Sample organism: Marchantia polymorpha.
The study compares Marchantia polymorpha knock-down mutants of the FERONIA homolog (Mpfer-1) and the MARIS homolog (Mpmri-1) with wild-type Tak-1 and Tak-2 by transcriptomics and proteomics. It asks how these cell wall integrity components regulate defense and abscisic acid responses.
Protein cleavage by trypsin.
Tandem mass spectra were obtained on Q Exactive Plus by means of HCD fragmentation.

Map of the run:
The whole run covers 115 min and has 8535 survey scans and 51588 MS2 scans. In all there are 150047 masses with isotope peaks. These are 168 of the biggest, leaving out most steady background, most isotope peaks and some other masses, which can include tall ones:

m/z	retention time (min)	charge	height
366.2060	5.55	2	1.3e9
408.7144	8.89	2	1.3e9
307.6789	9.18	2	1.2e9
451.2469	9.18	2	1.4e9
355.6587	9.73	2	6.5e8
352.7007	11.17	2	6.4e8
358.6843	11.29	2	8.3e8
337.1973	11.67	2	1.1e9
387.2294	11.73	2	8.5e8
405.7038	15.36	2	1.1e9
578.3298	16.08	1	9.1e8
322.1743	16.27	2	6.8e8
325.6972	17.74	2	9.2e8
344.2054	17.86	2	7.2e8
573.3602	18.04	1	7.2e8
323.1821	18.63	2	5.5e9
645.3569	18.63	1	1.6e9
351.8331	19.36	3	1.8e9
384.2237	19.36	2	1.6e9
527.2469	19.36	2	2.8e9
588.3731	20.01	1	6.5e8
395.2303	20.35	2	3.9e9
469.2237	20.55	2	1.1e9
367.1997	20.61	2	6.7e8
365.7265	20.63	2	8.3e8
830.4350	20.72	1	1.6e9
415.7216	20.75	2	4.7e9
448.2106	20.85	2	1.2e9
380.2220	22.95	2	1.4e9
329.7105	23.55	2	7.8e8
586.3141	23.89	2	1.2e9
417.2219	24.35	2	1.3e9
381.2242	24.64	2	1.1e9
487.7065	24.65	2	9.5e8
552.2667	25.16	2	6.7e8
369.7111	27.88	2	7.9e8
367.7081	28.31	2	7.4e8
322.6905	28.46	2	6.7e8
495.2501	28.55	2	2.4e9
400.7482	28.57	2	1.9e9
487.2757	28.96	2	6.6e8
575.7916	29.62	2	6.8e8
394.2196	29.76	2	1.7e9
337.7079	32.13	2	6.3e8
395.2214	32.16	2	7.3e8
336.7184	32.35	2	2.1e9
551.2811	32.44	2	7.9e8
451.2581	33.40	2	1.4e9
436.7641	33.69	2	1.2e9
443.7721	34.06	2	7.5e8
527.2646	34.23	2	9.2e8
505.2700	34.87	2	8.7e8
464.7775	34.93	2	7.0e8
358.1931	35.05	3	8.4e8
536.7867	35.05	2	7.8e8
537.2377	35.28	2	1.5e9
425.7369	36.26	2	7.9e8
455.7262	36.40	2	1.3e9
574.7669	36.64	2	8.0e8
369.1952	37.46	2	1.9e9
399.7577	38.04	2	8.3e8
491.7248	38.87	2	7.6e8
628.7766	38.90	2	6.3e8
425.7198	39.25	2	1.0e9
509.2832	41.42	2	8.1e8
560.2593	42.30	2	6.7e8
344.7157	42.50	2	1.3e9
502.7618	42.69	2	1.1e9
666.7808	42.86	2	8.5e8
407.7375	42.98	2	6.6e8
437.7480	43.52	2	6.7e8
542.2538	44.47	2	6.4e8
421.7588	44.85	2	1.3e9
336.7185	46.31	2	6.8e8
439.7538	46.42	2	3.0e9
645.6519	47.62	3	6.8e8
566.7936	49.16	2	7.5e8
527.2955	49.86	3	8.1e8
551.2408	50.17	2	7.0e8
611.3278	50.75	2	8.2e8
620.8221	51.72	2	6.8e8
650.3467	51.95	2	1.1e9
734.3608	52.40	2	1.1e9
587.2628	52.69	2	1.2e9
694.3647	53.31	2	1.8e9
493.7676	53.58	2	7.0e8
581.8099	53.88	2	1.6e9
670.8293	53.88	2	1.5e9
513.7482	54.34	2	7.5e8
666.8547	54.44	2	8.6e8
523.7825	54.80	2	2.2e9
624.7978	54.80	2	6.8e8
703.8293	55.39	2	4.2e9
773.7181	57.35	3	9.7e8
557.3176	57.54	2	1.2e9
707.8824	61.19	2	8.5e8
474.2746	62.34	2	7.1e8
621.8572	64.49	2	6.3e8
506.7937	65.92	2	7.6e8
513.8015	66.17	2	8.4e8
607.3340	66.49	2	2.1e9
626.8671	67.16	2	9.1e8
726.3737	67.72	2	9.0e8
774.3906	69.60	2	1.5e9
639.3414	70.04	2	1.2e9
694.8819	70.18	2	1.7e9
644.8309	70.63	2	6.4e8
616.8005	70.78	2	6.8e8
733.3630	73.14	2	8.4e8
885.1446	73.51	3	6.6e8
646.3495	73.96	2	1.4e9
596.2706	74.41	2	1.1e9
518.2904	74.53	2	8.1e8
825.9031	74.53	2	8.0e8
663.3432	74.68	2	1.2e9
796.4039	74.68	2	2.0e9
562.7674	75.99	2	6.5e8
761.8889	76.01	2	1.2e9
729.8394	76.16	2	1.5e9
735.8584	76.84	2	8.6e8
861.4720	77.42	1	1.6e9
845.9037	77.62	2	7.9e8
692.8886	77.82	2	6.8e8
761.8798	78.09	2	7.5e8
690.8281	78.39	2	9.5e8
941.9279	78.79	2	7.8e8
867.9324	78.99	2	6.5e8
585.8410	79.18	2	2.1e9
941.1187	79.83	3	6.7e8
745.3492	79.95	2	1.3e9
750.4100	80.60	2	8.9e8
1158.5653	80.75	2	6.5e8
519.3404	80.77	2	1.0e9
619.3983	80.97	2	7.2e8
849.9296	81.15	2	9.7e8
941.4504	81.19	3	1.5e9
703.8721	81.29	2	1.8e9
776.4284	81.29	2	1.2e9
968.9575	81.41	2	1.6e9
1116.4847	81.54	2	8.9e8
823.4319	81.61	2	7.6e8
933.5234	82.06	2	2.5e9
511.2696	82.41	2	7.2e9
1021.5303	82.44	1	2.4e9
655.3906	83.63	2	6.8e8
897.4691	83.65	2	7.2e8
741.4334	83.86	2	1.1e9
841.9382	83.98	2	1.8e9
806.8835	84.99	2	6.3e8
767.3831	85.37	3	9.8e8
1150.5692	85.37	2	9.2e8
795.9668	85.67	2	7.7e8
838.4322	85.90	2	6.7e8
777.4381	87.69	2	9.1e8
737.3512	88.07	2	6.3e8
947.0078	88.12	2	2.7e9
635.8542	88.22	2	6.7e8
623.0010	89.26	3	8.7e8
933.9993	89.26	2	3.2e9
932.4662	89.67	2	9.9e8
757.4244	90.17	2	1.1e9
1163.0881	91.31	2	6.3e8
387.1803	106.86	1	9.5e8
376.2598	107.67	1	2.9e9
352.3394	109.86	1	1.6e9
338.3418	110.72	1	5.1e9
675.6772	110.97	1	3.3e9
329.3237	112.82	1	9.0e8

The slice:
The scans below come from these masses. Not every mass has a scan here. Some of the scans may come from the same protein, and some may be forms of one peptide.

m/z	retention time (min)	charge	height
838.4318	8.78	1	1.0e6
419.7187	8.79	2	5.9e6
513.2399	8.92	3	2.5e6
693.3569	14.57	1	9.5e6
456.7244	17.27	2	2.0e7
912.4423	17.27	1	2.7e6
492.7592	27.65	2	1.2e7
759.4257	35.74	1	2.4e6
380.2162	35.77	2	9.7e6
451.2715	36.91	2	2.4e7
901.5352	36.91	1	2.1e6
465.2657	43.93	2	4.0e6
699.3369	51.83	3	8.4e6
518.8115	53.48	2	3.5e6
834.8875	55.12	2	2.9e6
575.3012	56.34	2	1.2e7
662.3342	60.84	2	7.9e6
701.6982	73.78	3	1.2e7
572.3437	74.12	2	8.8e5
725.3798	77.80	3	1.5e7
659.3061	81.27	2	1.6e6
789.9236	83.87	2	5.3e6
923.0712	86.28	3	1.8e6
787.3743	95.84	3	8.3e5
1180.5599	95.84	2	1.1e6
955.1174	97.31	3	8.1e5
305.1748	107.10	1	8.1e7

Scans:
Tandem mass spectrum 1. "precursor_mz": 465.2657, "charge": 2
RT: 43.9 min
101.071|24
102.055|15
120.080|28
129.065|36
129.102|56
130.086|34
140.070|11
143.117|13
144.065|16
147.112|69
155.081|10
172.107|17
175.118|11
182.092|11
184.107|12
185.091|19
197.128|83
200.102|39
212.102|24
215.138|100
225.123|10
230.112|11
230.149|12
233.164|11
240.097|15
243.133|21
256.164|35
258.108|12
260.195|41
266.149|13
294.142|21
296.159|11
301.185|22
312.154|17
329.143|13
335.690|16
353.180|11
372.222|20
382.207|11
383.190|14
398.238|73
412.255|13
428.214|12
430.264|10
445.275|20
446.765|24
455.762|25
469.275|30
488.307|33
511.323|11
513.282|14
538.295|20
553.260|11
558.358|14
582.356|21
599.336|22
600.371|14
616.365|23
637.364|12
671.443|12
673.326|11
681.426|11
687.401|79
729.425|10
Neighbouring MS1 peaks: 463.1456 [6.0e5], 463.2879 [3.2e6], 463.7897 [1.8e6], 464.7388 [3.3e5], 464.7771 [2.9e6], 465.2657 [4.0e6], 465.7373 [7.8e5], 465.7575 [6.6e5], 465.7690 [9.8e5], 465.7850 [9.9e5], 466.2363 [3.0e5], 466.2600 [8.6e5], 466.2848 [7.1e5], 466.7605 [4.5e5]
Peak identities: [(147.112, "y1"), (260.195, "y2"), (488.307, "y4"), (616.365, "y5"), (687.401, "y6"), (243.133, "b2"), (129.102, "y1-H2O"), (130.086, "y1-NH3"), (599.336, "y5-NH3"), (335.690, "y6-NH3++"), (225.123, "b2-H2O"), (296.159, "b3-H2O"), (553.260, "b5-H2O"), (102.055, "a1"), (215.138, "a2"), (329.143, "int. AQE"), (428.214, "int. AQEV"), (101.071, "imm Q")]
Best match: EIAQEVLK
Estimated confidence: 75%
Next best: ELAQEVLK [10%]; anything else [15%]
The sequence fits with Ile and with Leu.
From: Uncharacterized protein (MARPO_0012s0185, A0A2R6XJG1)

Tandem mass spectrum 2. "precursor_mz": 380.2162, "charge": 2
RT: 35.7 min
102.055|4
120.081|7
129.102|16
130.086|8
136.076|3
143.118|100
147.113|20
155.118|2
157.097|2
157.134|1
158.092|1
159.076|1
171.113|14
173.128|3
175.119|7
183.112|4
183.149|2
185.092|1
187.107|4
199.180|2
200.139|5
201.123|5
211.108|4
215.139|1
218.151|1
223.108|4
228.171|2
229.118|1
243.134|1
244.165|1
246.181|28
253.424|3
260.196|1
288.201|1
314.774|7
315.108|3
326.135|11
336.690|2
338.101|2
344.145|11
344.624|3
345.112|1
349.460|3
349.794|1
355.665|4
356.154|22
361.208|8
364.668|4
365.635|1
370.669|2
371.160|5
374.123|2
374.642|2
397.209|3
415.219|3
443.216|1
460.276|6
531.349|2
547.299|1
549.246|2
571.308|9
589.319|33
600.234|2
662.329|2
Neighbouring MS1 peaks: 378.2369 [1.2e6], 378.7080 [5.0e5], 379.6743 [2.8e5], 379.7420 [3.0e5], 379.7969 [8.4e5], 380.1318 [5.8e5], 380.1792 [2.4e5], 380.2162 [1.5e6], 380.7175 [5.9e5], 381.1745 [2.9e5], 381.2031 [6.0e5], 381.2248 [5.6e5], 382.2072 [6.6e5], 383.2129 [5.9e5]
Peak identities: [(147.113, "y1"), (246.181, "y2"), (361.208, "y3"), (460.276, "y4"), (589.319, "y5"), (171.113, "b2"), (129.102, "y1-H2O"), (130.086, "y1-NH3"), (228.171, "y2-H2O"), (571.308, "y5-H2O"), (143.118, "a2"), (201.123, "int. EV-CO"), (211.108, "int. EV-H2O"), (215.139, "int. IE-CO"), (229.118, "int. EV"), (243.134, "int. IE"), (326.135, "int. EVD-H2O"), (344.145, "int. EVD"), (443.216, "int. EVDV"), (102.055, "imm E")]
Best match: GIEVDVK
Estimated confidence: 98%
Next best: none
From: Rubredoxin-like domain-containing protein (AXG93_1793s1390, A0A176WIP9)

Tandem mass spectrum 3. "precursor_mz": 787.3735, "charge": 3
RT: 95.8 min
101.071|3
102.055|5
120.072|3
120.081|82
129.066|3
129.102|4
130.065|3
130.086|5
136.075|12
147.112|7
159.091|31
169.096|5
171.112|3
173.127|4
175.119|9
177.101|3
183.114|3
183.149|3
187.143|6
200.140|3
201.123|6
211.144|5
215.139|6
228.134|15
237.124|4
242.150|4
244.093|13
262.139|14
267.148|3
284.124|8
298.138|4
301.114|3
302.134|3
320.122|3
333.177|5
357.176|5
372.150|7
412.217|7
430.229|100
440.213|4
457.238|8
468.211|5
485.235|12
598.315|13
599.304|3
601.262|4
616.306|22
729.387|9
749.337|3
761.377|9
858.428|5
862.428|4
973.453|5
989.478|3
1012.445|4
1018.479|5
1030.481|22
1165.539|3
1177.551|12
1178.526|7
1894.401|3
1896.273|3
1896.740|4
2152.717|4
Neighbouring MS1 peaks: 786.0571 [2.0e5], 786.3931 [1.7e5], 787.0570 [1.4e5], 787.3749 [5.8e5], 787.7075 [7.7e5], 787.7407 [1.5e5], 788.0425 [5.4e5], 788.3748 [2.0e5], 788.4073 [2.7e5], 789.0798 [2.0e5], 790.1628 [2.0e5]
Peak identities: [(147.112, "y1"), (262.139, "y2"), (333.177, "y3"), (430.229, "y4"), (616.306, "y5"), (729.387, "y6"), (858.428, "y7"), (973.453, "y8"), (1030.481, "y9"), (1177.551, "y10"), (129.066, "b2"), (244.093, "b3"), (372.150, "b4"), (485.235, "b5"), (598.315, "b6"), (761.377, "b7"), (862.428, "b8"), (129.102, "y1-H2O"), (130.086, "y1-NH3"), (412.217, "y4-H2O"), (468.211, "b5-NH3"), (1018.479, "b10-H2O"), (1165.539, "b11-H2O"), (101.071, "a2"), (457.238, "a5"), (169.096, "int. PA"), (242.150, "int. QI"), (284.124, "int. PAD"), (301.114, "int. GDQ"), (320.122, "int. FGD"), (357.176, "int. DQI"), (102.055, "imm E"), (120.081, "imm F"), (136.075, "imm Y"), (159.091, "imm W")]
Best match: AGDQILYTSSFFGDELWPADK
Estimated confidence: 99%
Next best: none
From: Rubredoxin-like domain-containing protein (AXG93_1793s1390, A0A176WIP9)

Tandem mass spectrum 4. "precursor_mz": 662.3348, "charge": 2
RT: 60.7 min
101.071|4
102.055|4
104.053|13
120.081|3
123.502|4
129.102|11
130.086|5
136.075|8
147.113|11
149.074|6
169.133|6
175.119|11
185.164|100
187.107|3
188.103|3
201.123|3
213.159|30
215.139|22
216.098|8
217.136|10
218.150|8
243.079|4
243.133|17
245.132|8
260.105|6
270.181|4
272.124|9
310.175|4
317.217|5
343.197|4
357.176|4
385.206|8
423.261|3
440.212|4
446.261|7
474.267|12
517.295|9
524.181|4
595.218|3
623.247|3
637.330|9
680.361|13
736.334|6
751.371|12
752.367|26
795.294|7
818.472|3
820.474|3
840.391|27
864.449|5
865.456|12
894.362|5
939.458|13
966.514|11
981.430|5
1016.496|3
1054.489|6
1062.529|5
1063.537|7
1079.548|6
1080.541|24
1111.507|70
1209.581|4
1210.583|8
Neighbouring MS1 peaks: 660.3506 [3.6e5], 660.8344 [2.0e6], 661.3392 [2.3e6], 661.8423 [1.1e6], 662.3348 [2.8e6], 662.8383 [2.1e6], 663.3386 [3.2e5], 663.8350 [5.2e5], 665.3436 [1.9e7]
Peak identities: [(147.113, "y1"), (218.150, "y2"), (317.217, "y3"), (446.261, "y4"), (517.295, "y5"), (680.361, "y6"), (840.391, "y7"), (939.458, "y8"), (1054.489, "y9"), (1111.507, "y10"), (1210.583, "y11"), (213.159, "b2"), (270.181, "b3"), (385.206, "b4"), (129.102, "y1-H2O"), (130.086, "y1-NH3"), (201.123, "y2-NH3"), (185.164, "a2"), (260.105, "int. VC(cam)"), (272.124, "int. VGD"), (524.181, "int. C(cam)YAE"), (102.055, "imm E"), (136.075, "imm Y")]
Best match: LVGDVC(cam)YAEVAK
Estimated confidence: 99%
Next best: none
From: Uncharacterized protein (MARPO_0012s0185, A0A2R6XJG1)
Further peaks fit a co-eluting peptide: LENTLNYGLER/2 at m/z 661.34, with y1 175.119, b2 243.133, b3 357.176, y4 474.267, y5 637.330, y6 751.371, y9 1079.548

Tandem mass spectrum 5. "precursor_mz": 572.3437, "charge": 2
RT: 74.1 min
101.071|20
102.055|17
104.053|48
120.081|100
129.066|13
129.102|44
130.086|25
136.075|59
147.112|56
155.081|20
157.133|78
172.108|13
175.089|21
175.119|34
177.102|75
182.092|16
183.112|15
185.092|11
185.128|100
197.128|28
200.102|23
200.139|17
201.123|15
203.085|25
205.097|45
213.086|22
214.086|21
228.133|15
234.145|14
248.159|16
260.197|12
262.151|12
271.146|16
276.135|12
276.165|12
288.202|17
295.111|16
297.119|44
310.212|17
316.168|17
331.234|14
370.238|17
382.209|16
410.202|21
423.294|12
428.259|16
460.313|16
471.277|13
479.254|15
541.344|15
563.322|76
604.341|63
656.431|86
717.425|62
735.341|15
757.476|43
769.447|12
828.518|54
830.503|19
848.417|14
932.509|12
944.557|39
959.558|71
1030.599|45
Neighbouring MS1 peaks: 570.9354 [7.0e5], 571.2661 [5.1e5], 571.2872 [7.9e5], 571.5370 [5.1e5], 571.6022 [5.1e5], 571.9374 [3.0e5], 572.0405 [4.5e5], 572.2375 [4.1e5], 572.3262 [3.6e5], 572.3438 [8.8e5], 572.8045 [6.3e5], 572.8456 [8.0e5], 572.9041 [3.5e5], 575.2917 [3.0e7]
Peak identities: [(147.112, "y1"), (234.145, "y2"), (460.313, "y4"), (656.431, "y6"), (757.476, "y7"), (828.518, "y8"), (959.558, "y9"), (1030.599, "y10"), (185.128, "b2"), (316.168, "b3"), (129.102, "y1-H2O"), (130.086, "y1-NH3"), (370.238, "y7-H2O++"), (471.277, "y9-H2O++"), (157.133, "a2"), (310.212, "int. PVL"), (423.294, "int. PVLI"), (104.053, "imm M")]
Best match: IAMATPVLISK
Estimated confidence: 99%
Next best: none
From: Transcription factor CBF/NF-Y/archaeal histone domain-containing protein (AXG93_2727s1310, A0A176VEK2)

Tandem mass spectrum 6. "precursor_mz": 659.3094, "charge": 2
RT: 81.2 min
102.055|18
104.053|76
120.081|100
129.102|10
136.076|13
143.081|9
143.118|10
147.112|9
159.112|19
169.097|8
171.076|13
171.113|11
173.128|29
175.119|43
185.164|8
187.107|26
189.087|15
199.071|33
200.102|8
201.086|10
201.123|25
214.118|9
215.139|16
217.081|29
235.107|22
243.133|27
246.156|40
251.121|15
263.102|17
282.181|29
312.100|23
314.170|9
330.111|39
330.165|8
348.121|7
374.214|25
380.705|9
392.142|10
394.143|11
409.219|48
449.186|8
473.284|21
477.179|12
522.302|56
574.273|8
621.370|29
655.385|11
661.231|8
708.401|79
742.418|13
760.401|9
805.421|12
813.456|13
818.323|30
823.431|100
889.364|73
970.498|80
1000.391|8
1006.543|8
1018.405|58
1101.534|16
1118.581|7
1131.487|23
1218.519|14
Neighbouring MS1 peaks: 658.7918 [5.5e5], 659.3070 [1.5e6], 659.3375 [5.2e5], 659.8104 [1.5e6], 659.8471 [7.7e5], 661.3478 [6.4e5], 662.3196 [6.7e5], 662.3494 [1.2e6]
Peak identities: [(175.119, "y1"), (246.156, "y2"), (409.219, "y3"), (522.302, "y4"), (621.370, "y5"), (708.401, "y6"), (823.431, "y7"), (970.498, "y8"), (1101.534, "y9"), (217.081, "b2"), (348.121, "b3"), (805.421, "y7-H2O"), (199.071, "b2-H2O"), (330.111, "b3-H2O"), (477.179, "b4-H2O"), (102.055, "a1"), (189.087, "a2"), (159.112, "int. SV-CO"), (169.097, "int. SV-H2O"), (187.107, "int. SV"), (235.107, "int. YA"), (263.102, "int. FD"), (394.143, "int. MFD"), (104.053, "imm M"), (120.081, "imm F"), (136.076, "imm Y")]
Best match: ESMFDSVIYAR
Estimated confidence: 99%
Next best: none
From: Protein arginine N-methyltransferase PRMT10 (Mp_4g22160, A0AAF6BCI9)

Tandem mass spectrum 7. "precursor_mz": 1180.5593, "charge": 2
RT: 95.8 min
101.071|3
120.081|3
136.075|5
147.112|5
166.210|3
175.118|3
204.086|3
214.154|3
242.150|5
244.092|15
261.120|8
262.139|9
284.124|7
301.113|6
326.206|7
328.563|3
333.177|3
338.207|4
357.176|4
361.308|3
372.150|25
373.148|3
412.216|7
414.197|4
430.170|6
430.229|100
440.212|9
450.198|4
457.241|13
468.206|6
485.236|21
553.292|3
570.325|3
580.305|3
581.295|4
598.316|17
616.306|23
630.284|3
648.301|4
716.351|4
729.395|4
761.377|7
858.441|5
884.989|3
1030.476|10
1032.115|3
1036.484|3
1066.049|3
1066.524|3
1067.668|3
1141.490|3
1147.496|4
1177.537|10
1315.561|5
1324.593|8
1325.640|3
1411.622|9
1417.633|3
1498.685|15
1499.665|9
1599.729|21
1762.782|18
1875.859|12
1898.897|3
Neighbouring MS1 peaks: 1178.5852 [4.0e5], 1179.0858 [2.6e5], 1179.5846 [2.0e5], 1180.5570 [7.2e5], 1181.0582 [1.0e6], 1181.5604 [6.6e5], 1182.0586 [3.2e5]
The same neutral mass as scan 3, at another charge and at about the same time. Recurring here: scan 3's y2, y3, y4, y5, y6, y7, y9 and y10.
Peak identities: [(147.112, "y1"), (262.139, "y2"), (333.177, "y3"), (430.229, "y4"), (616.306, "y5"), (729.395, "y6"), (858.441, "y7"), (1030.476, "y9"), (1177.537, "y10"), (1498.685, "y13"), (1599.729, "y14"), (1762.782, "y15"), (1875.859, "y16"), (244.092, "b3"), (372.150, "b4"), (485.236, "b5"), (598.316, "b6"), (761.377, "b7"), (1036.484, "b10"), (412.216, "y4-H2O"), (468.206, "b5-NH3"), (580.305, "b6-H2O"), (581.295, "b6-NH3"), (101.071, "a2"), (457.241, "a5"), (570.325, "a6"), (214.154, "int. QI-CO"), (242.150, "int. QI"), (284.124, "int. PAD"), (301.113, "int. GDQ"), (357.176, "int. DQI"), (414.197, "int. GDQI"), (120.081, "imm F"), (136.075, "imm Y")]
Best match: AGDQILYTSSFFGDELWPADK
Estimated confidence: 99%
Next best: none
From: Rubredoxin-like domain-containing protein (AXG93_1793s1390, A0A176WIP9)

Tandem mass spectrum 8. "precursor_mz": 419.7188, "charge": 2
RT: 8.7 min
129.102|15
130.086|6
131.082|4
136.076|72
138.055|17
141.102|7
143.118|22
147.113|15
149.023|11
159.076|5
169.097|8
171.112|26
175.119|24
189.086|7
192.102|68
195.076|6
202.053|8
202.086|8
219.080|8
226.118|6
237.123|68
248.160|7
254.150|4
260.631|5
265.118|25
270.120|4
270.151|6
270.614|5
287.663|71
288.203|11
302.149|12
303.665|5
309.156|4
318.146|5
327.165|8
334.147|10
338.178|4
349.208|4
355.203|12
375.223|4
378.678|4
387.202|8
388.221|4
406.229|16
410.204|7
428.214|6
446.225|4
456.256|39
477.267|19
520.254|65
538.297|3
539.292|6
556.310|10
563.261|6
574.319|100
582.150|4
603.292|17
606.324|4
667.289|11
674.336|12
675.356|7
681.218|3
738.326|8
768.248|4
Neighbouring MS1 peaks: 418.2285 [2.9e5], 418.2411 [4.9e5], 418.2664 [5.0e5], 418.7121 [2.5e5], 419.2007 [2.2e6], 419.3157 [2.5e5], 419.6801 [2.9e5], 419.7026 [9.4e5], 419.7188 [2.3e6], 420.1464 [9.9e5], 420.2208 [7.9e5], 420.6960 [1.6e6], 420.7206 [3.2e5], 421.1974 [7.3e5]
Peak identities: [(147.113, "y1"), (248.160, "y2"), (349.208, "y3"), (406.229, "y4"), (477.267, "y5"), (574.319, "y6"), (287.663, "y6++"), (265.118, "b2"), (129.102, "y1-H2O"), (130.086, "y1-NH3"), (388.221, "y4-H2O"), (556.310, "y6-H2O"), (237.123, "a2"), (131.082, "int. GT-CO"), (141.102, "int. PA-CO"), (159.076, "int. GT"), (169.097, "int. PA"), (226.118, "int. PAG"), (327.165, "int. TPAG"), (428.214, "int. PAGTT"), (136.076, "imm Y")]
Best match: YTPAGTTK
Estimated confidence: 99%
Next best: none
From: Zinc finger ZPR1-type domain-containing protein (Mp_3g09550, A0AAF6AZ30)

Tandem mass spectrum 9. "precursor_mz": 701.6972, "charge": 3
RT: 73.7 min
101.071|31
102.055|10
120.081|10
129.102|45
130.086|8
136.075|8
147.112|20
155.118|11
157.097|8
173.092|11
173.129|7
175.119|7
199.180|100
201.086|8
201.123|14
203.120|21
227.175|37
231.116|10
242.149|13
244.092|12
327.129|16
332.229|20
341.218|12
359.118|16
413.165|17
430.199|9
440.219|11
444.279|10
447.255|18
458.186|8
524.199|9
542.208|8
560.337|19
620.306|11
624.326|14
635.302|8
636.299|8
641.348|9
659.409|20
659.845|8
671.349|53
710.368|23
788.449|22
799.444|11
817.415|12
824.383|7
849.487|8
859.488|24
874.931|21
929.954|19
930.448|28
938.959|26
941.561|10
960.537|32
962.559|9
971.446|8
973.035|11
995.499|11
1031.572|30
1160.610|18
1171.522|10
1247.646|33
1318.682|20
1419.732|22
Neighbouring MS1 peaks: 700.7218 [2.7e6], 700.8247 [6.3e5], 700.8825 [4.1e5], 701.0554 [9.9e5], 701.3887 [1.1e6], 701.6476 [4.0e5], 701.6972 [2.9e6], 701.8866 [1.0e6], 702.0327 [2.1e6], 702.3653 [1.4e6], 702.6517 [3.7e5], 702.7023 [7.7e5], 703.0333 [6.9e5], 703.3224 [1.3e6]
Peak identities: [(147.112, "y1"), (332.229, "y3"), (447.255, "y4"), (560.337, "y5"), (659.409, "y6"), (788.449, "y7"), (859.488, "y8"), (960.537, "y9"), (1031.572, "y10"), (1160.610, "y11"), (1247.646, "y12"), (624.326, "y12++"), (1318.682, "y13"), (659.845, "y13++"), (1419.732, "y14"), (710.368, "y14++"), (817.415, "y16++"), (874.931, "y17++"), (938.959, "y18++"), (995.499, "y19++"), (227.175, "b2"), (129.102, "y1-H2O"), (130.086, "y1-NH3"), (929.954, "y18-H2O++"), (930.448, "y18-NH3++"), (199.180, "a2"), (173.092, "int. TA"), (173.129, "int. VT-CO"), (201.086, "int. EA"), (201.123, "int. VT"), (242.149, "int. LQ"), (244.092, "int. QD"), (359.118, "int. QDD"), (458.186, "int. QDDV"), (101.071, "imm Q"), (102.055, "imm E")]
Best match: ILQDDVTASEATAEVIDGKK
Estimated confidence: 99%
Next best: none
From: Uncharacterized protein (MARPO_0012s0185, A0A2R6XJG1)

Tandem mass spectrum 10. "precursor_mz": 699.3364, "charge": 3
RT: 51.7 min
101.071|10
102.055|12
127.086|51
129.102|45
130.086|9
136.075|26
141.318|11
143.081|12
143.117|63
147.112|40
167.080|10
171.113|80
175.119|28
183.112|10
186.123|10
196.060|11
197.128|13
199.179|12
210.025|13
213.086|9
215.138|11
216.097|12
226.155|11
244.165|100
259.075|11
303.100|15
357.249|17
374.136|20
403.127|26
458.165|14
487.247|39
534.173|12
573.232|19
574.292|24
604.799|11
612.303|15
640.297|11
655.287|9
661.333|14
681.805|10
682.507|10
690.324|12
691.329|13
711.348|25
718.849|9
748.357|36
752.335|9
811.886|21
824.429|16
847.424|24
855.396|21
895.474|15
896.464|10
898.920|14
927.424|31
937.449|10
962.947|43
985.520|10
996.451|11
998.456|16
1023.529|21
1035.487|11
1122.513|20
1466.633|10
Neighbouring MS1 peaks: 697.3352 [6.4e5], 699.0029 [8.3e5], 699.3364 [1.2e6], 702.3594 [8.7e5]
Peak identities: [(147.112, "y1"), (244.165, "y2"), (357.249, "y3"), (604.799, "y11++"), (661.333, "y12++"), (718.849, "y13++"), (811.886, "y15++"), (855.396, "y16++"), (898.920, "y17++"), (927.424, "y18++"), (962.947, "y19++"), (998.456, "y20++"), (171.113, "b2"), (129.102, "y1-H2O"), (130.086, "y1-NH3"), (226.155, "y2-H2O"), (143.117, "a2"), (216.097, "int. AGS"), (102.055, "imm E"), (136.075, "imm Y")]
Best match: VAAGSSGEDIGGDRTYSDIPK picked at isotope +1
Estimated confidence: 99%
Next best: none
From: phospholipid:diacylglycerol acyltransferase (AXG93_3310s1040, A0A176W2L9)

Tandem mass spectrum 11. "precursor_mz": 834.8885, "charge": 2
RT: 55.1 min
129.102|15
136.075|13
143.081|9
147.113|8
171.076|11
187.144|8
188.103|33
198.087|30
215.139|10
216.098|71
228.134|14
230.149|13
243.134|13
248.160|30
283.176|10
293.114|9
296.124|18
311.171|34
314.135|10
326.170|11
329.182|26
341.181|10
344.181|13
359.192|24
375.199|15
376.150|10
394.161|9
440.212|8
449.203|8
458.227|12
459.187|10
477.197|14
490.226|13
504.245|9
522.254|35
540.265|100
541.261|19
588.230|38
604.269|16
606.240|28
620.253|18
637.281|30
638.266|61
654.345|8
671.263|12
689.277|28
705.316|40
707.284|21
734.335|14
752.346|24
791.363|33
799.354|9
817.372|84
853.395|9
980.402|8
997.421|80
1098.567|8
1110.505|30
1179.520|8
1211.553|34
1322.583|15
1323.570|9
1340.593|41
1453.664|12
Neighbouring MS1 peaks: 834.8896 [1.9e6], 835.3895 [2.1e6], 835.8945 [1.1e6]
Peak identities: [(147.113, "y1"), (375.199, "y3"), (490.226, "y4"), (604.269, "y5"), (705.316, "y6"), (997.421, "y8"), (1110.505, "y9"), (1211.553, "y10"), (1340.593, "y11"), (216.098, "b2"), (329.182, "b3"), (458.227, "b4"), (129.102, "y1-H2O"), (980.402, "y8-NH3"), (1322.583, "y11-H2O"), (1323.570, "y11-NH3"), (198.087, "b2-H2O"), (311.171, "b3-H2O"), (440.212, "b4-H2O"), (541.261, "b5-H2O"), (654.345, "b6-H2O"), (188.103, "a2"), (187.144, "int. TI-CO"), (215.139, "int. TI"), (243.134, "int. IE"), (293.114, "int. YE"), (326.170, "int. TIE-H2O"), (344.181, "int. TIE"), (376.150, "int. YET-H2O"), (394.161, "int. YET"), (136.075, "imm Y")]
Best match: NTIETLYETNDNNK
Estimated confidence: 99%
Next best: none
From: phospholipid:diacylglycerol acyltransferase (AXG93_3310s1040, A0A176W2L9)

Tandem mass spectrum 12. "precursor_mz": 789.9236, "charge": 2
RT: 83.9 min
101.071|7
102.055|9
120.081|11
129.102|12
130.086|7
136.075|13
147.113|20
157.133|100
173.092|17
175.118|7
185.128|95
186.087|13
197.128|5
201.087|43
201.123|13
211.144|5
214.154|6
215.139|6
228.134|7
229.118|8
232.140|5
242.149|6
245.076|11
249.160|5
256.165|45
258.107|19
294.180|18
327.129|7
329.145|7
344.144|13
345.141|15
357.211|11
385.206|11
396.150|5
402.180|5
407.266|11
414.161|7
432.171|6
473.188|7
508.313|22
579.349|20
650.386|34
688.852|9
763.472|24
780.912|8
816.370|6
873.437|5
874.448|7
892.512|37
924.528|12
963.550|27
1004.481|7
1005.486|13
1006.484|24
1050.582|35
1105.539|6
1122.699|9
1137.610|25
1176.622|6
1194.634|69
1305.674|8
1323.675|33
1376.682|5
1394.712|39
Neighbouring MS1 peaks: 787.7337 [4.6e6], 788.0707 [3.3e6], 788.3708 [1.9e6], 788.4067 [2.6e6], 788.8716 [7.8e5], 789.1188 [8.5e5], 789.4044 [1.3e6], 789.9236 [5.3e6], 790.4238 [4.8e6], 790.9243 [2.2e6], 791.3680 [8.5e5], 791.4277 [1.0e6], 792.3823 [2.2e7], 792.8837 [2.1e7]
Peak identities: [(147.113, "y1"), (294.180, "y2"), (407.266, "y3"), (508.313, "y4"), (579.349, "y5"), (650.386, "y6"), (763.472, "y7"), (892.512, "y8"), (963.550, "y9"), (1050.582, "y10"), (1137.610, "y11"), (1194.634, "y12"), (1323.675, "y13"), (1394.712, "y14"), (185.128, "b2"), (256.165, "b3"), (385.206, "b4"), (816.370, "b9"), (129.102, "y1-H2O"), (130.086, "y1-NH3"), (1176.622, "y12-H2O"), (1305.674, "y13-H2O"), (688.852, "y14-H2O++"), (157.133, "a2"), (357.211, "a4"), (780.912, "precursor-H2O++"), (173.092, "int. AT"), (197.128, "int. TL-H2O"), (201.087, "int. AE"), (215.139, "int. TL"), (258.107, "int. AEG"), (345.141, "int. AEGS"), (102.055, "imm E"), (120.081, "imm F")]
Best match: AIAEGSSAEIAATLFK
Estimated confidence: 99%
Next best: none
From: Zinc finger ZPR1-type domain-containing protein (Mp_3g09550, A0AAF6AZ30)

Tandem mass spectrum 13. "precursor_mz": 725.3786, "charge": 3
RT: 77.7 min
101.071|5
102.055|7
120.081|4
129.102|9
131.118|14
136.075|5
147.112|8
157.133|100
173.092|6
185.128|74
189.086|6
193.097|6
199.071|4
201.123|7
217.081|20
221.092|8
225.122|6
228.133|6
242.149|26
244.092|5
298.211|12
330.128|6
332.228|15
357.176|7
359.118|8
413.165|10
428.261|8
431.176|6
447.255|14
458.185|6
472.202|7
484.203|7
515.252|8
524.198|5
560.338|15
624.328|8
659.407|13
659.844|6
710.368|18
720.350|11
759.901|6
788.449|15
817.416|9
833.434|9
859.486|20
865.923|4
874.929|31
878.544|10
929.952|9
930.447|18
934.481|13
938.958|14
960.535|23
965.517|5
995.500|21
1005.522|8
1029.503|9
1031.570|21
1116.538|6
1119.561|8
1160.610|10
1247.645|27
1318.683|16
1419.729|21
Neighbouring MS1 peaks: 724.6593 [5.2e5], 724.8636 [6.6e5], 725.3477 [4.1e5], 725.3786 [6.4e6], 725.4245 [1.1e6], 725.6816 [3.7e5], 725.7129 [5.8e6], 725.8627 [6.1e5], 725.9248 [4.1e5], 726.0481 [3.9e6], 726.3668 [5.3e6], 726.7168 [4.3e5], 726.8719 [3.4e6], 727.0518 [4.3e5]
Relative to scan 9, this peptide measures about 71.04 Da heavier. The peaks in common include that scan's y13, y13++, y14, y14++, y16++, y17++, y18++ and y19++. Shifted by that mass: that scan's b2 to 298.211 (b3 here).
Peak identities: [(147.112, "y1"), (332.228, "y3"), (447.255, "y4"), (560.338, "y5"), (659.407, "y6"), (788.449, "y7"), (859.486, "y8"), (960.535, "y9"), (1031.570, "y10"), (1160.610, "y11"), (1247.645, "y12"), (624.328, "y12++"), (1318.683, "y13"), (659.844, "y13++"), (1419.729, "y14"), (710.368, "y14++"), (759.901, "y15++"), (817.416, "y16++"), (874.929, "y17++"), (938.958, "y18++"), (995.500, "y19++"), (185.128, "b2"), (298.211, "b3"), (129.102, "y1-H2O"), (865.923, "y17-H2O++"), (929.952, "y18-H2O++"), (930.447, "y18-NH3++"), (157.133, "a2"), (173.092, "int. TA"), (189.086, "int. SE-CO"), (199.071, "int. SE-H2O"), (201.123, "int. VT"), (217.081, "int. SE"), (242.149, "int. LQ"), (244.092, "int. QD"), (330.128, "int. DDV"), (357.176, "int. LQD"), (359.118, "int. QDD"), (431.176, "int. DDVT"), (458.185, "int. QDDV"), (472.202, "int. LQDD"), (101.071, "imm Q"), (102.055, "imm E")]
Best match: AILQDDVTASEATAEVIDGKK
Estimated confidence: 99%
Next best: none
From: Uncharacterized protein (MARPO_0012s0185, A0A2R6XJG1)

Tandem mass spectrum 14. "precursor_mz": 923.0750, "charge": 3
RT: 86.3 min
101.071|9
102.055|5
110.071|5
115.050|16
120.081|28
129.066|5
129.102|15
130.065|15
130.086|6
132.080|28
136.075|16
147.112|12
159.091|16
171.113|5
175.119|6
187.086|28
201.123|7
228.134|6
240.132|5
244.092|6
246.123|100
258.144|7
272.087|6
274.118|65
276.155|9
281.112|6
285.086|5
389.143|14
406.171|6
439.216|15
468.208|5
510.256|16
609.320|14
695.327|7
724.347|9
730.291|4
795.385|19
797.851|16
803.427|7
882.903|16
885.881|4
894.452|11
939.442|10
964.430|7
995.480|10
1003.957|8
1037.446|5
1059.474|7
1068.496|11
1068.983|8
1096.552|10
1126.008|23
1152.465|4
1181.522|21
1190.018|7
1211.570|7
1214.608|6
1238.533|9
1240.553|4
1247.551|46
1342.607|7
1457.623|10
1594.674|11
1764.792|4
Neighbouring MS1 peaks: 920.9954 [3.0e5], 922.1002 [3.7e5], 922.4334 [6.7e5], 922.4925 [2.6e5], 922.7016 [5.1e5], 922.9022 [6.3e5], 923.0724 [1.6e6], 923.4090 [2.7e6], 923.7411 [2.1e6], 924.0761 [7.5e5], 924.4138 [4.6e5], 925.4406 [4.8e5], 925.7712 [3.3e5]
Peak identities: [(147.112, "y1"), (276.155, "y2"), (439.216, "y3"), (510.256, "y4"), (609.320, "y5"), (724.347, "y6"), (795.385, "y7"), (894.452, "y8"), (995.480, "y9"), (1096.552, "y10"), (1211.570, "y11"), (1342.607, "y12"), (1457.623, "y13"), (1594.674, "y14"), (797.851, "y14++"), (1764.792, "y16"), (882.903, "y16++"), (939.442, "y17++"), (1003.957, "y18++"), (1068.496, "y19++"), (1126.008, "y20++"), (1190.018, "y21++"), (1247.551, "y22++"), (274.118, "b2"), (389.143, "b3"), (129.102, "y1-H2O"), (130.086, "y1-NH3"), (258.144, "y2-H2O"), (130.065, "y2-NH3++"), (1059.474, "y19-H2O++"), (1181.522, "y21-NH3++"), (1238.533, "y22-H2O++"), (246.123, "a2"), (171.113, "int. LG"), (201.123, "int. TV"), (244.092, "int. DQ"), (101.071, "imm Q"), (102.055, "imm E"), (110.071, "imm H"), (136.075, "imm Y"), (159.091, "imm W")]
Best match: SWDQDEELGLHDMDTTVADVAYEK
Estimated confidence: 99%
Next best: none
From: Zinc finger ZPR1-type domain-containing protein (Mp_3g09550, A0AAF6AZ30)

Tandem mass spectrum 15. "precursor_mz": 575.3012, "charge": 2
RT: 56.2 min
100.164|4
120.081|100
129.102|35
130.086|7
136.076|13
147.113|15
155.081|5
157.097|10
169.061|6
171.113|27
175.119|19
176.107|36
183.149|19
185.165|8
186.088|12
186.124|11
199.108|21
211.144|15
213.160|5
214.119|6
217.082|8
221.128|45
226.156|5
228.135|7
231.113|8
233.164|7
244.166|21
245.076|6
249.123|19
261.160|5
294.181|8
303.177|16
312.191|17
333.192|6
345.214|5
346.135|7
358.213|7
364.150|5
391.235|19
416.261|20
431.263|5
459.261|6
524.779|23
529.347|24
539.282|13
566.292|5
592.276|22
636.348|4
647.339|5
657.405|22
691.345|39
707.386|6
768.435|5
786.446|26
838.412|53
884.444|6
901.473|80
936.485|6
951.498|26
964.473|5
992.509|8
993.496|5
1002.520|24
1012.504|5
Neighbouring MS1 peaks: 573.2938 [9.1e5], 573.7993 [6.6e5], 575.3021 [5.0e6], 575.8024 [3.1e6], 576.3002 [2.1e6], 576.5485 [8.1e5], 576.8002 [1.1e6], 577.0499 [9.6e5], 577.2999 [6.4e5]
Peak identities: [(147.113, "y1"), (244.166, "y2"), (345.214, "y3"), (592.276, "y5"), (691.345, "y6"), (838.412, "y7"), (951.498, "y8"), (524.779, "y9++"), (199.108, "b2"), (312.191, "b3"), (459.261, "b4"), (129.102, "y1-H2O"), (130.086, "y1-NH3"), (226.156, "y2-H2O"), (294.181, "b3-H2O"), (171.113, "a2"), (431.263, "a4"), (566.292, "precursor-H2O++"), (358.213, "int. PLF"), (120.081, "imm F")]
Best match: TPLFVSC(cam)TPK
Estimated confidence: 99%
Next best: none
From: Uncharacterized protein (MARPO_0012s0185, A0A2R6XJG1)

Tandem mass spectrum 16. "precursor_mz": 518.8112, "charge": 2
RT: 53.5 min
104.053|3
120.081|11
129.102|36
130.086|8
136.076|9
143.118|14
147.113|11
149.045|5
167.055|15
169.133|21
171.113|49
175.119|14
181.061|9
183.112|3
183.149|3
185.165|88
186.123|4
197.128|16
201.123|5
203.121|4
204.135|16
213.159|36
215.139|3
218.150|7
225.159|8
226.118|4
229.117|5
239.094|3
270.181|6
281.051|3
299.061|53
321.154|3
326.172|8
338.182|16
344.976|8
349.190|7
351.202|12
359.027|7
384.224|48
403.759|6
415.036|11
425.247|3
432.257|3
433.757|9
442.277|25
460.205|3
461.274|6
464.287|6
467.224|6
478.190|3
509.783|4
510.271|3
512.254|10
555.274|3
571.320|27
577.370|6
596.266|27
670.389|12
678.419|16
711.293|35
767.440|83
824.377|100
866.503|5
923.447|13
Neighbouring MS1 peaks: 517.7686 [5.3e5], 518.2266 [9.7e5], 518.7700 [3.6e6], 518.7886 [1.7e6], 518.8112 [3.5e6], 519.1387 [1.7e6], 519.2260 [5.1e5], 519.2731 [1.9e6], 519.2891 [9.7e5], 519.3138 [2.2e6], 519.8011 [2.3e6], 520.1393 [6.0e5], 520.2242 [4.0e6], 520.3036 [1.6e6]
Peak identities: [(175.119, "y1"), (442.277, "y4"), (571.320, "y5"), (670.389, "y6"), (767.440, "y7"), (384.224, "y7++"), (866.503, "y8"), (433.757, "y8++"), (171.113, "b2"), (270.181, "b3"), (425.247, "y4-NH3"), (143.118, "a2"), (326.172, "int. PVE")]
Best match: VAVPVEPAVR
Estimated confidence: 99%
Next best: none
From: Uncharacterized protein (Mp_4g01080, A0AAF6B523)

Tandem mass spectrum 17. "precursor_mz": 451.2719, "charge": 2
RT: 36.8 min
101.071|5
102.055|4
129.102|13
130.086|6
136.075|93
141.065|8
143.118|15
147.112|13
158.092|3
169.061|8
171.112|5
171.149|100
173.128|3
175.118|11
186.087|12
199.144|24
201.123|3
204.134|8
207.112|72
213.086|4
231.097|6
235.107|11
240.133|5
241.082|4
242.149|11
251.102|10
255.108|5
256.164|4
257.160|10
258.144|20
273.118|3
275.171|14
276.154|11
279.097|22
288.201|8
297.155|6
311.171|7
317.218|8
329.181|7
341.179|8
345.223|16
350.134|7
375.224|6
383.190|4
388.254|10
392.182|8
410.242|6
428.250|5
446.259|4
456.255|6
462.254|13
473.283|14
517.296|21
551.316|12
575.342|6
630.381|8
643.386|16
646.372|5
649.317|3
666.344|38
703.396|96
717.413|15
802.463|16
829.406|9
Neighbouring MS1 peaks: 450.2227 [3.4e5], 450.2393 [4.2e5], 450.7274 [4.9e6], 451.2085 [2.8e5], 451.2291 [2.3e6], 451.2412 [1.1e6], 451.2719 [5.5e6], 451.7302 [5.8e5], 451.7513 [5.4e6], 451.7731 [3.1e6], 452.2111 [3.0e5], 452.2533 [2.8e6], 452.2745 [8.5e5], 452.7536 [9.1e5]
Peak identities: [(147.112, "y1"), (276.154, "y2"), (375.224, "y3"), (462.254, "y4"), (575.342, "y5"), (646.372, "y6"), (703.396, "y7"), (802.463, "y8"), (199.144, "b2"), (256.164, "b3"), (129.102, "y1-H2O"), (130.086, "y1-NH3"), (258.144, "y2-H2O"), (171.149, "a2"), (242.149, "int. GAI"), (329.181, "int. GAIS"), (102.055, "imm E")]
Best match: VVGAISVEK
Estimated confidence: 99%
Next best: none
From: Uncharacterized protein (MARPO_0012s0185, A0A2R6XJG1)
Further peaks fit a co-eluting peptide: AYDYLQK/2 at m/z 450.73, with b2 235.107, y2 275.171, b3 350.134, y3 388.254, y4 551.316, y5 666.344, y6 829.406

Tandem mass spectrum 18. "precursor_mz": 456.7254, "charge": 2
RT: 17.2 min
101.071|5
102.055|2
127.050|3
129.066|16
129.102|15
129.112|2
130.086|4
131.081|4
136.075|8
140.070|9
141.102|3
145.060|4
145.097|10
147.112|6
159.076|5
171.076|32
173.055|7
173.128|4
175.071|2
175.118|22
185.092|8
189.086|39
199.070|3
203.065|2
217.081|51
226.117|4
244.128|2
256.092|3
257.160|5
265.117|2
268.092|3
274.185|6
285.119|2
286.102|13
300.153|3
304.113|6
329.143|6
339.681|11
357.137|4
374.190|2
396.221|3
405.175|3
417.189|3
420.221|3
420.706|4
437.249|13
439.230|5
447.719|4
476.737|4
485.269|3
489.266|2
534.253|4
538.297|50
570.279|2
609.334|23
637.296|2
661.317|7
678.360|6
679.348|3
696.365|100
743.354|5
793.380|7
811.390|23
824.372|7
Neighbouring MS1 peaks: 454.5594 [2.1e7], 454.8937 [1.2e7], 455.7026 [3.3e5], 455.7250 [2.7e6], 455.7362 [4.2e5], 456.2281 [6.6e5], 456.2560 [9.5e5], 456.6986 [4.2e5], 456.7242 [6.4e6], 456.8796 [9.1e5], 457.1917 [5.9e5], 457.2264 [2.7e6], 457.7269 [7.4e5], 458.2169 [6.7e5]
Peak identities: [(175.118, "y1"), (274.185, "y2"), (437.249, "y3"), (538.297, "y4"), (609.334, "y5"), (696.365, "y6"), (811.390, "y7"), (217.081, "b2"), (304.113, "b3"), (257.160, "y2-NH3"), (420.221, "y3-NH3"), (678.360, "y6-H2O"), (339.681, "y6-H2O++"), (793.380, "y7-H2O"), (199.070, "b2-H2O"), (286.102, "b3-H2O"), (357.137, "b4-H2O"), (189.086, "a2"), (447.719, "precursor-H2O++"), (131.081, "int. SA-CO"), (159.076, "int. SA"), (175.071, "int. DS-CO"), (203.065, "int. DS"), (265.117, "int. TY"), (129.112, "imm R"), (136.075, "imm Y")]
Best match: TDSATYVR
Estimated confidence: 99%
Next best: none
From: Uncharacterized protein (MARPO_0012s0185, A0A2R6XJG1)

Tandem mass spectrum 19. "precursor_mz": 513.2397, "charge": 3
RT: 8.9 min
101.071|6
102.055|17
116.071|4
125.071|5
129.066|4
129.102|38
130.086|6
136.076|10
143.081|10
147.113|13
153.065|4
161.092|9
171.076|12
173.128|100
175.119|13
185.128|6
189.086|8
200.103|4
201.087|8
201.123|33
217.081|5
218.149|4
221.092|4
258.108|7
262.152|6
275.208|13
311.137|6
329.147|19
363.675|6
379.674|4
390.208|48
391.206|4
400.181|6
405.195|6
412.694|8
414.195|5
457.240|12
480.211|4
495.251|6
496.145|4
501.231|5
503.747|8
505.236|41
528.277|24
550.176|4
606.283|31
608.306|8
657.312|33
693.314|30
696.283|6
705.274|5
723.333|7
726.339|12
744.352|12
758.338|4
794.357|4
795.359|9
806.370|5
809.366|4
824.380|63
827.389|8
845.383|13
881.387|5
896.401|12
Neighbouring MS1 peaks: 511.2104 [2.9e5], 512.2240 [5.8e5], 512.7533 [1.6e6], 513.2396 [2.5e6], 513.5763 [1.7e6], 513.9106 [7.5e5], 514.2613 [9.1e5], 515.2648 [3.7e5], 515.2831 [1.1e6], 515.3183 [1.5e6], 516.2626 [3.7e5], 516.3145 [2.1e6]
Peak identities: [(175.119, "y1"), (262.152, "y2"), (390.208, "y4"), (505.236, "y5"), (606.283, "y6"), (693.314, "y7"), (794.357, "y8"), (881.387, "y9"), (457.240, "b5"), (528.277, "b6"), (657.312, "b7"), (744.352, "b8"), (726.339, "b8-H2O"), (363.675, "b8-H2O++"), (827.389, "b9-H2O"), (414.195, "b9-H2O++"), (258.108, "int. GAE"), (329.147, "int. GAEA"), (102.055, "imm E")]
Best match: KGAEAAESTSTDGASR
Estimated confidence: 99%
Next best: none
From: Uncharacterized protein (AXG93_3409s1020, A0A176VE53)

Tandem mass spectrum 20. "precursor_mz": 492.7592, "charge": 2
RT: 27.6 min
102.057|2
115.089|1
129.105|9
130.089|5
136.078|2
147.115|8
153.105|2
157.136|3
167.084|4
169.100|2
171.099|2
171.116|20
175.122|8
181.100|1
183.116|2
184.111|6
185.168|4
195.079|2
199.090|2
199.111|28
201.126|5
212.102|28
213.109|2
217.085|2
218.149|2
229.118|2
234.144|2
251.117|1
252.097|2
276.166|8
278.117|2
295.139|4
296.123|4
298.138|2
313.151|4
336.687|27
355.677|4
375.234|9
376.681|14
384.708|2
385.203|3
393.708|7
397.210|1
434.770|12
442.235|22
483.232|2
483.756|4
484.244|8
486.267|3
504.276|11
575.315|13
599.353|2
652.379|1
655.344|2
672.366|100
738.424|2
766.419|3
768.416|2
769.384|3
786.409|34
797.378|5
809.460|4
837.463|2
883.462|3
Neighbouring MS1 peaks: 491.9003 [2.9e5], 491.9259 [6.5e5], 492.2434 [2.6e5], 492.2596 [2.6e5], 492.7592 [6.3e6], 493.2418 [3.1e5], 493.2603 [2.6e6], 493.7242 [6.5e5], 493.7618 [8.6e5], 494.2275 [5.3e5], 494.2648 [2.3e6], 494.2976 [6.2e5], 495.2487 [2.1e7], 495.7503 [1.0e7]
Peak identities: [(276.166, "y2"), (375.234, "y3"), (504.276, "y4"), (575.315, "y5"), (672.366, "y6"), (336.687, "y6++"), (786.409, "y7"), (393.708, "y7++"), (883.462, "y8"), (442.235, "y8++"), (313.151, "b3"), (486.267, "y4-H2O"), (655.344, "y6-NH3"), (769.384, "y7-NH3"), (295.139, "b3-H2O"), (296.123, "b3-NH3"), (483.756, "precursor-H2O++"), (484.244, "precursor-NH3++"), (212.102, "int. PN"), (229.118, "int. EV"), (298.138, "int. PAE"), (397.210, "int. PAEV")]
Best match: TPNPAEVTR
Estimated confidence: 99%
Next best: none
From: a variant or close relative of Uncharacterized protein (MARPO_0012s0185, A0A2R6XJG1)

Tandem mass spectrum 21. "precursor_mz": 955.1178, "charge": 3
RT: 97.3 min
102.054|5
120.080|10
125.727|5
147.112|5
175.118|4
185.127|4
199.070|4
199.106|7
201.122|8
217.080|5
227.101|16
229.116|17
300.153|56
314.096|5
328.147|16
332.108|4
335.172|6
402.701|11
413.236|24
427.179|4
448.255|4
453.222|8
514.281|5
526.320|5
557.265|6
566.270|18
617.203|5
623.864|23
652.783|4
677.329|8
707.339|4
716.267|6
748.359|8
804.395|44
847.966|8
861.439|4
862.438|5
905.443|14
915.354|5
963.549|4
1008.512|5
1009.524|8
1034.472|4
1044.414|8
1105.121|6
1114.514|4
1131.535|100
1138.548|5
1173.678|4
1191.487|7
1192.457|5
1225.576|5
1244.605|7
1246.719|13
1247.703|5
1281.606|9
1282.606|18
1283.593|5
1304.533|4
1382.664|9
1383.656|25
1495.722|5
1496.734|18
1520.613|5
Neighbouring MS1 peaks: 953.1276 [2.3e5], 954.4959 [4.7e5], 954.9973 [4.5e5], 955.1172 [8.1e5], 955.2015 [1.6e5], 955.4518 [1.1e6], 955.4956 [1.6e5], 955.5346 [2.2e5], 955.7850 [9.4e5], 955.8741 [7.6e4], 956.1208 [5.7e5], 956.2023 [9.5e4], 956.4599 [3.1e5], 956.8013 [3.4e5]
Peak identities: [(175.118, "y1"), (707.339, "y6"), (804.395, "y7"), (402.701, "y7++"), (905.443, "y8"), (453.222, "y8++"), (1034.472, "y9"), (1131.535, "y10"), (566.270, "y10++"), (1244.605, "y11"), (617.203, "b6"), (716.267, "b7"), (915.354, "b9"), (1044.414, "b10"), (1191.487, "b11"), (1304.533, "b12"), (1520.613, "b14"), (1114.514, "y10-NH3"), (557.265, "y10-H2O++"), (328.147, "int. PET"), (102.054, "imm E"), (120.080, "imm F")]
Best match: VDDDGDVAQEFLSEVIPETPGPYNTR
Estimated confidence: 99%
Next best: none
From: Uncharacterized protein (Mp_4g01080, A0AAF6B523)

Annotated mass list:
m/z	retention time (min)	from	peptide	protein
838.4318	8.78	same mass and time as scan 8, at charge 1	YTPAGTTK	Zinc finger ZPR1-type domain-containing protein (A0AAF6AZ30)
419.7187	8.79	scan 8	YTPAGTTK	Zinc finger ZPR1-type domain-containing protein (A0AAF6AZ30)
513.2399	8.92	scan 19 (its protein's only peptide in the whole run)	KGAEAAESTSTDGASR	Uncharacterized protein (A0A176VE53) (rests on one peptide)
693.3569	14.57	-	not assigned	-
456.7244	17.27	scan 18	TDSATYVR	Uncharacterized protein (A0A2R6XJG1)
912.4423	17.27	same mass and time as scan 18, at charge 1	TDSATYVR	Uncharacterized protein (A0A2R6XJG1)
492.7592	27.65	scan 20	TPNPAEVTR	a variant or close relative of Uncharacterized protein (A0A2R6XJG1)
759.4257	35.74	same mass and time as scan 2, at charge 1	GIEVDVK	Rubredoxin-like domain-containing protein (A0A176WIP9)
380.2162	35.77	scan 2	GIEVDVK	Rubredoxin-like domain-containing protein (A0A176WIP9)
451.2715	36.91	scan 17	VVGAISVEK	Uncharacterized protein (A0A2R6XJG1)
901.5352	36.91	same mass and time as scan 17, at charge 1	VVGAISVEK	Uncharacterized protein (A0A2R6XJG1)
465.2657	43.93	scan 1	EIAQEVLK (I or L uncertain)	Uncharacterized protein (A0A2R6XJG1)
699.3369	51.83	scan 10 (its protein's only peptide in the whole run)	VAAGSSGEDIGGDRTYSDIPK picked at isotope +1	phospholipid:diacylglycerol acyltransferase (A0A176W2L9) (rests on one peptide)
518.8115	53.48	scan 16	VAVPVEPAVR	Uncharacterized protein (A0AAF6B523)
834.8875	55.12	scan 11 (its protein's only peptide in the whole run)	NTIETLYETNDNNK	phospholipid:diacylglycerol acyltransferase (A0A176W2L9) (rests on one peptide)
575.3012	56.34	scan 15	TPLFVSC(cam)TPK	Uncharacterized protein (A0A2R6XJG1)
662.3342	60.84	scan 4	LVGDVC(cam)YAEVAK	Uncharacterized protein (A0A2R6XJG1)
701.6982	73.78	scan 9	ILQDDVTASEATAEVIDGKK	Uncharacterized protein (A0A2R6XJG1)
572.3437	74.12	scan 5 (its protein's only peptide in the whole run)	IAMATPVLISK	Transcription factor CBF/NF-Y/archaeal histone domain-containing protein (A0A176VEK2) (rests on one peptide)
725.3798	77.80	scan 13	AILQDDVTASEATAEVIDGKK	Uncharacterized protein (A0A2R6XJG1)
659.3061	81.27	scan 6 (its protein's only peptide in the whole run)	ESMFDSVIYAR	Protein arginine N-methyltransferase PRMT10 (A0AAF6BCI9) (rests on one peptide)
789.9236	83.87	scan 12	AIAEGSSAEIAATLFK	Zinc finger ZPR1-type domain-containing protein (A0AAF6AZ30)
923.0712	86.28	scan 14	SWDQDEELGLHDMDTTVADVAYEK	Zinc finger ZPR1-type domain-containing protein (A0AAF6AZ30)
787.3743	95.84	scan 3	AGDQILYTSSFFGDELWPADK	Rubredoxin-like domain-containing protein (A0A176WIP9)
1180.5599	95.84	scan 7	AGDQILYTSSFFGDELWPADK	Rubredoxin-like domain-containing protein (A0A176WIP9)
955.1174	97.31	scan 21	VDDDGDVAQEFLSEVIPETPGPYNTR	Uncharacterized protein (A0AAF6B523)
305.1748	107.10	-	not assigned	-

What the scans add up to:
- Scans 1, 4, 9, 13, 15, 17, 18 and 20: 8 peptides of Uncharacterized protein (MARPO_0012s0185, A0A2R6XJG1) or of its close relatives.
- Scans 2, 3 and 7: 2 peptides of Rubredoxin-like domain-containing protein (AXG93_1793s1390, A0A176WIP9). These scans cover residues 115-135 and 157-163 of its 262 residues.
- Scans 8, 12 and 14: 3 peptides of Zinc finger ZPR1-type domain-containing protein (Mp_3g09550, A0AAF6AZ30). These scans cover residues 253-260, 274-289 and 480-503 of its 511 residues.
- Scans 10 and 11: 2 peptides of phospholipid:diacylglycerol acyltransferase (AXG93_3310s1040, A0A176W2L9). These scans cover residues 293-306 and 706-726 of its 735 residues.
- Scans 16 and 21: 2 peptides of Uncharacterized protein (Mp_4g01080, A0AAF6B523). These scans cover residues 50-59 and 85-110 of its 150 residues.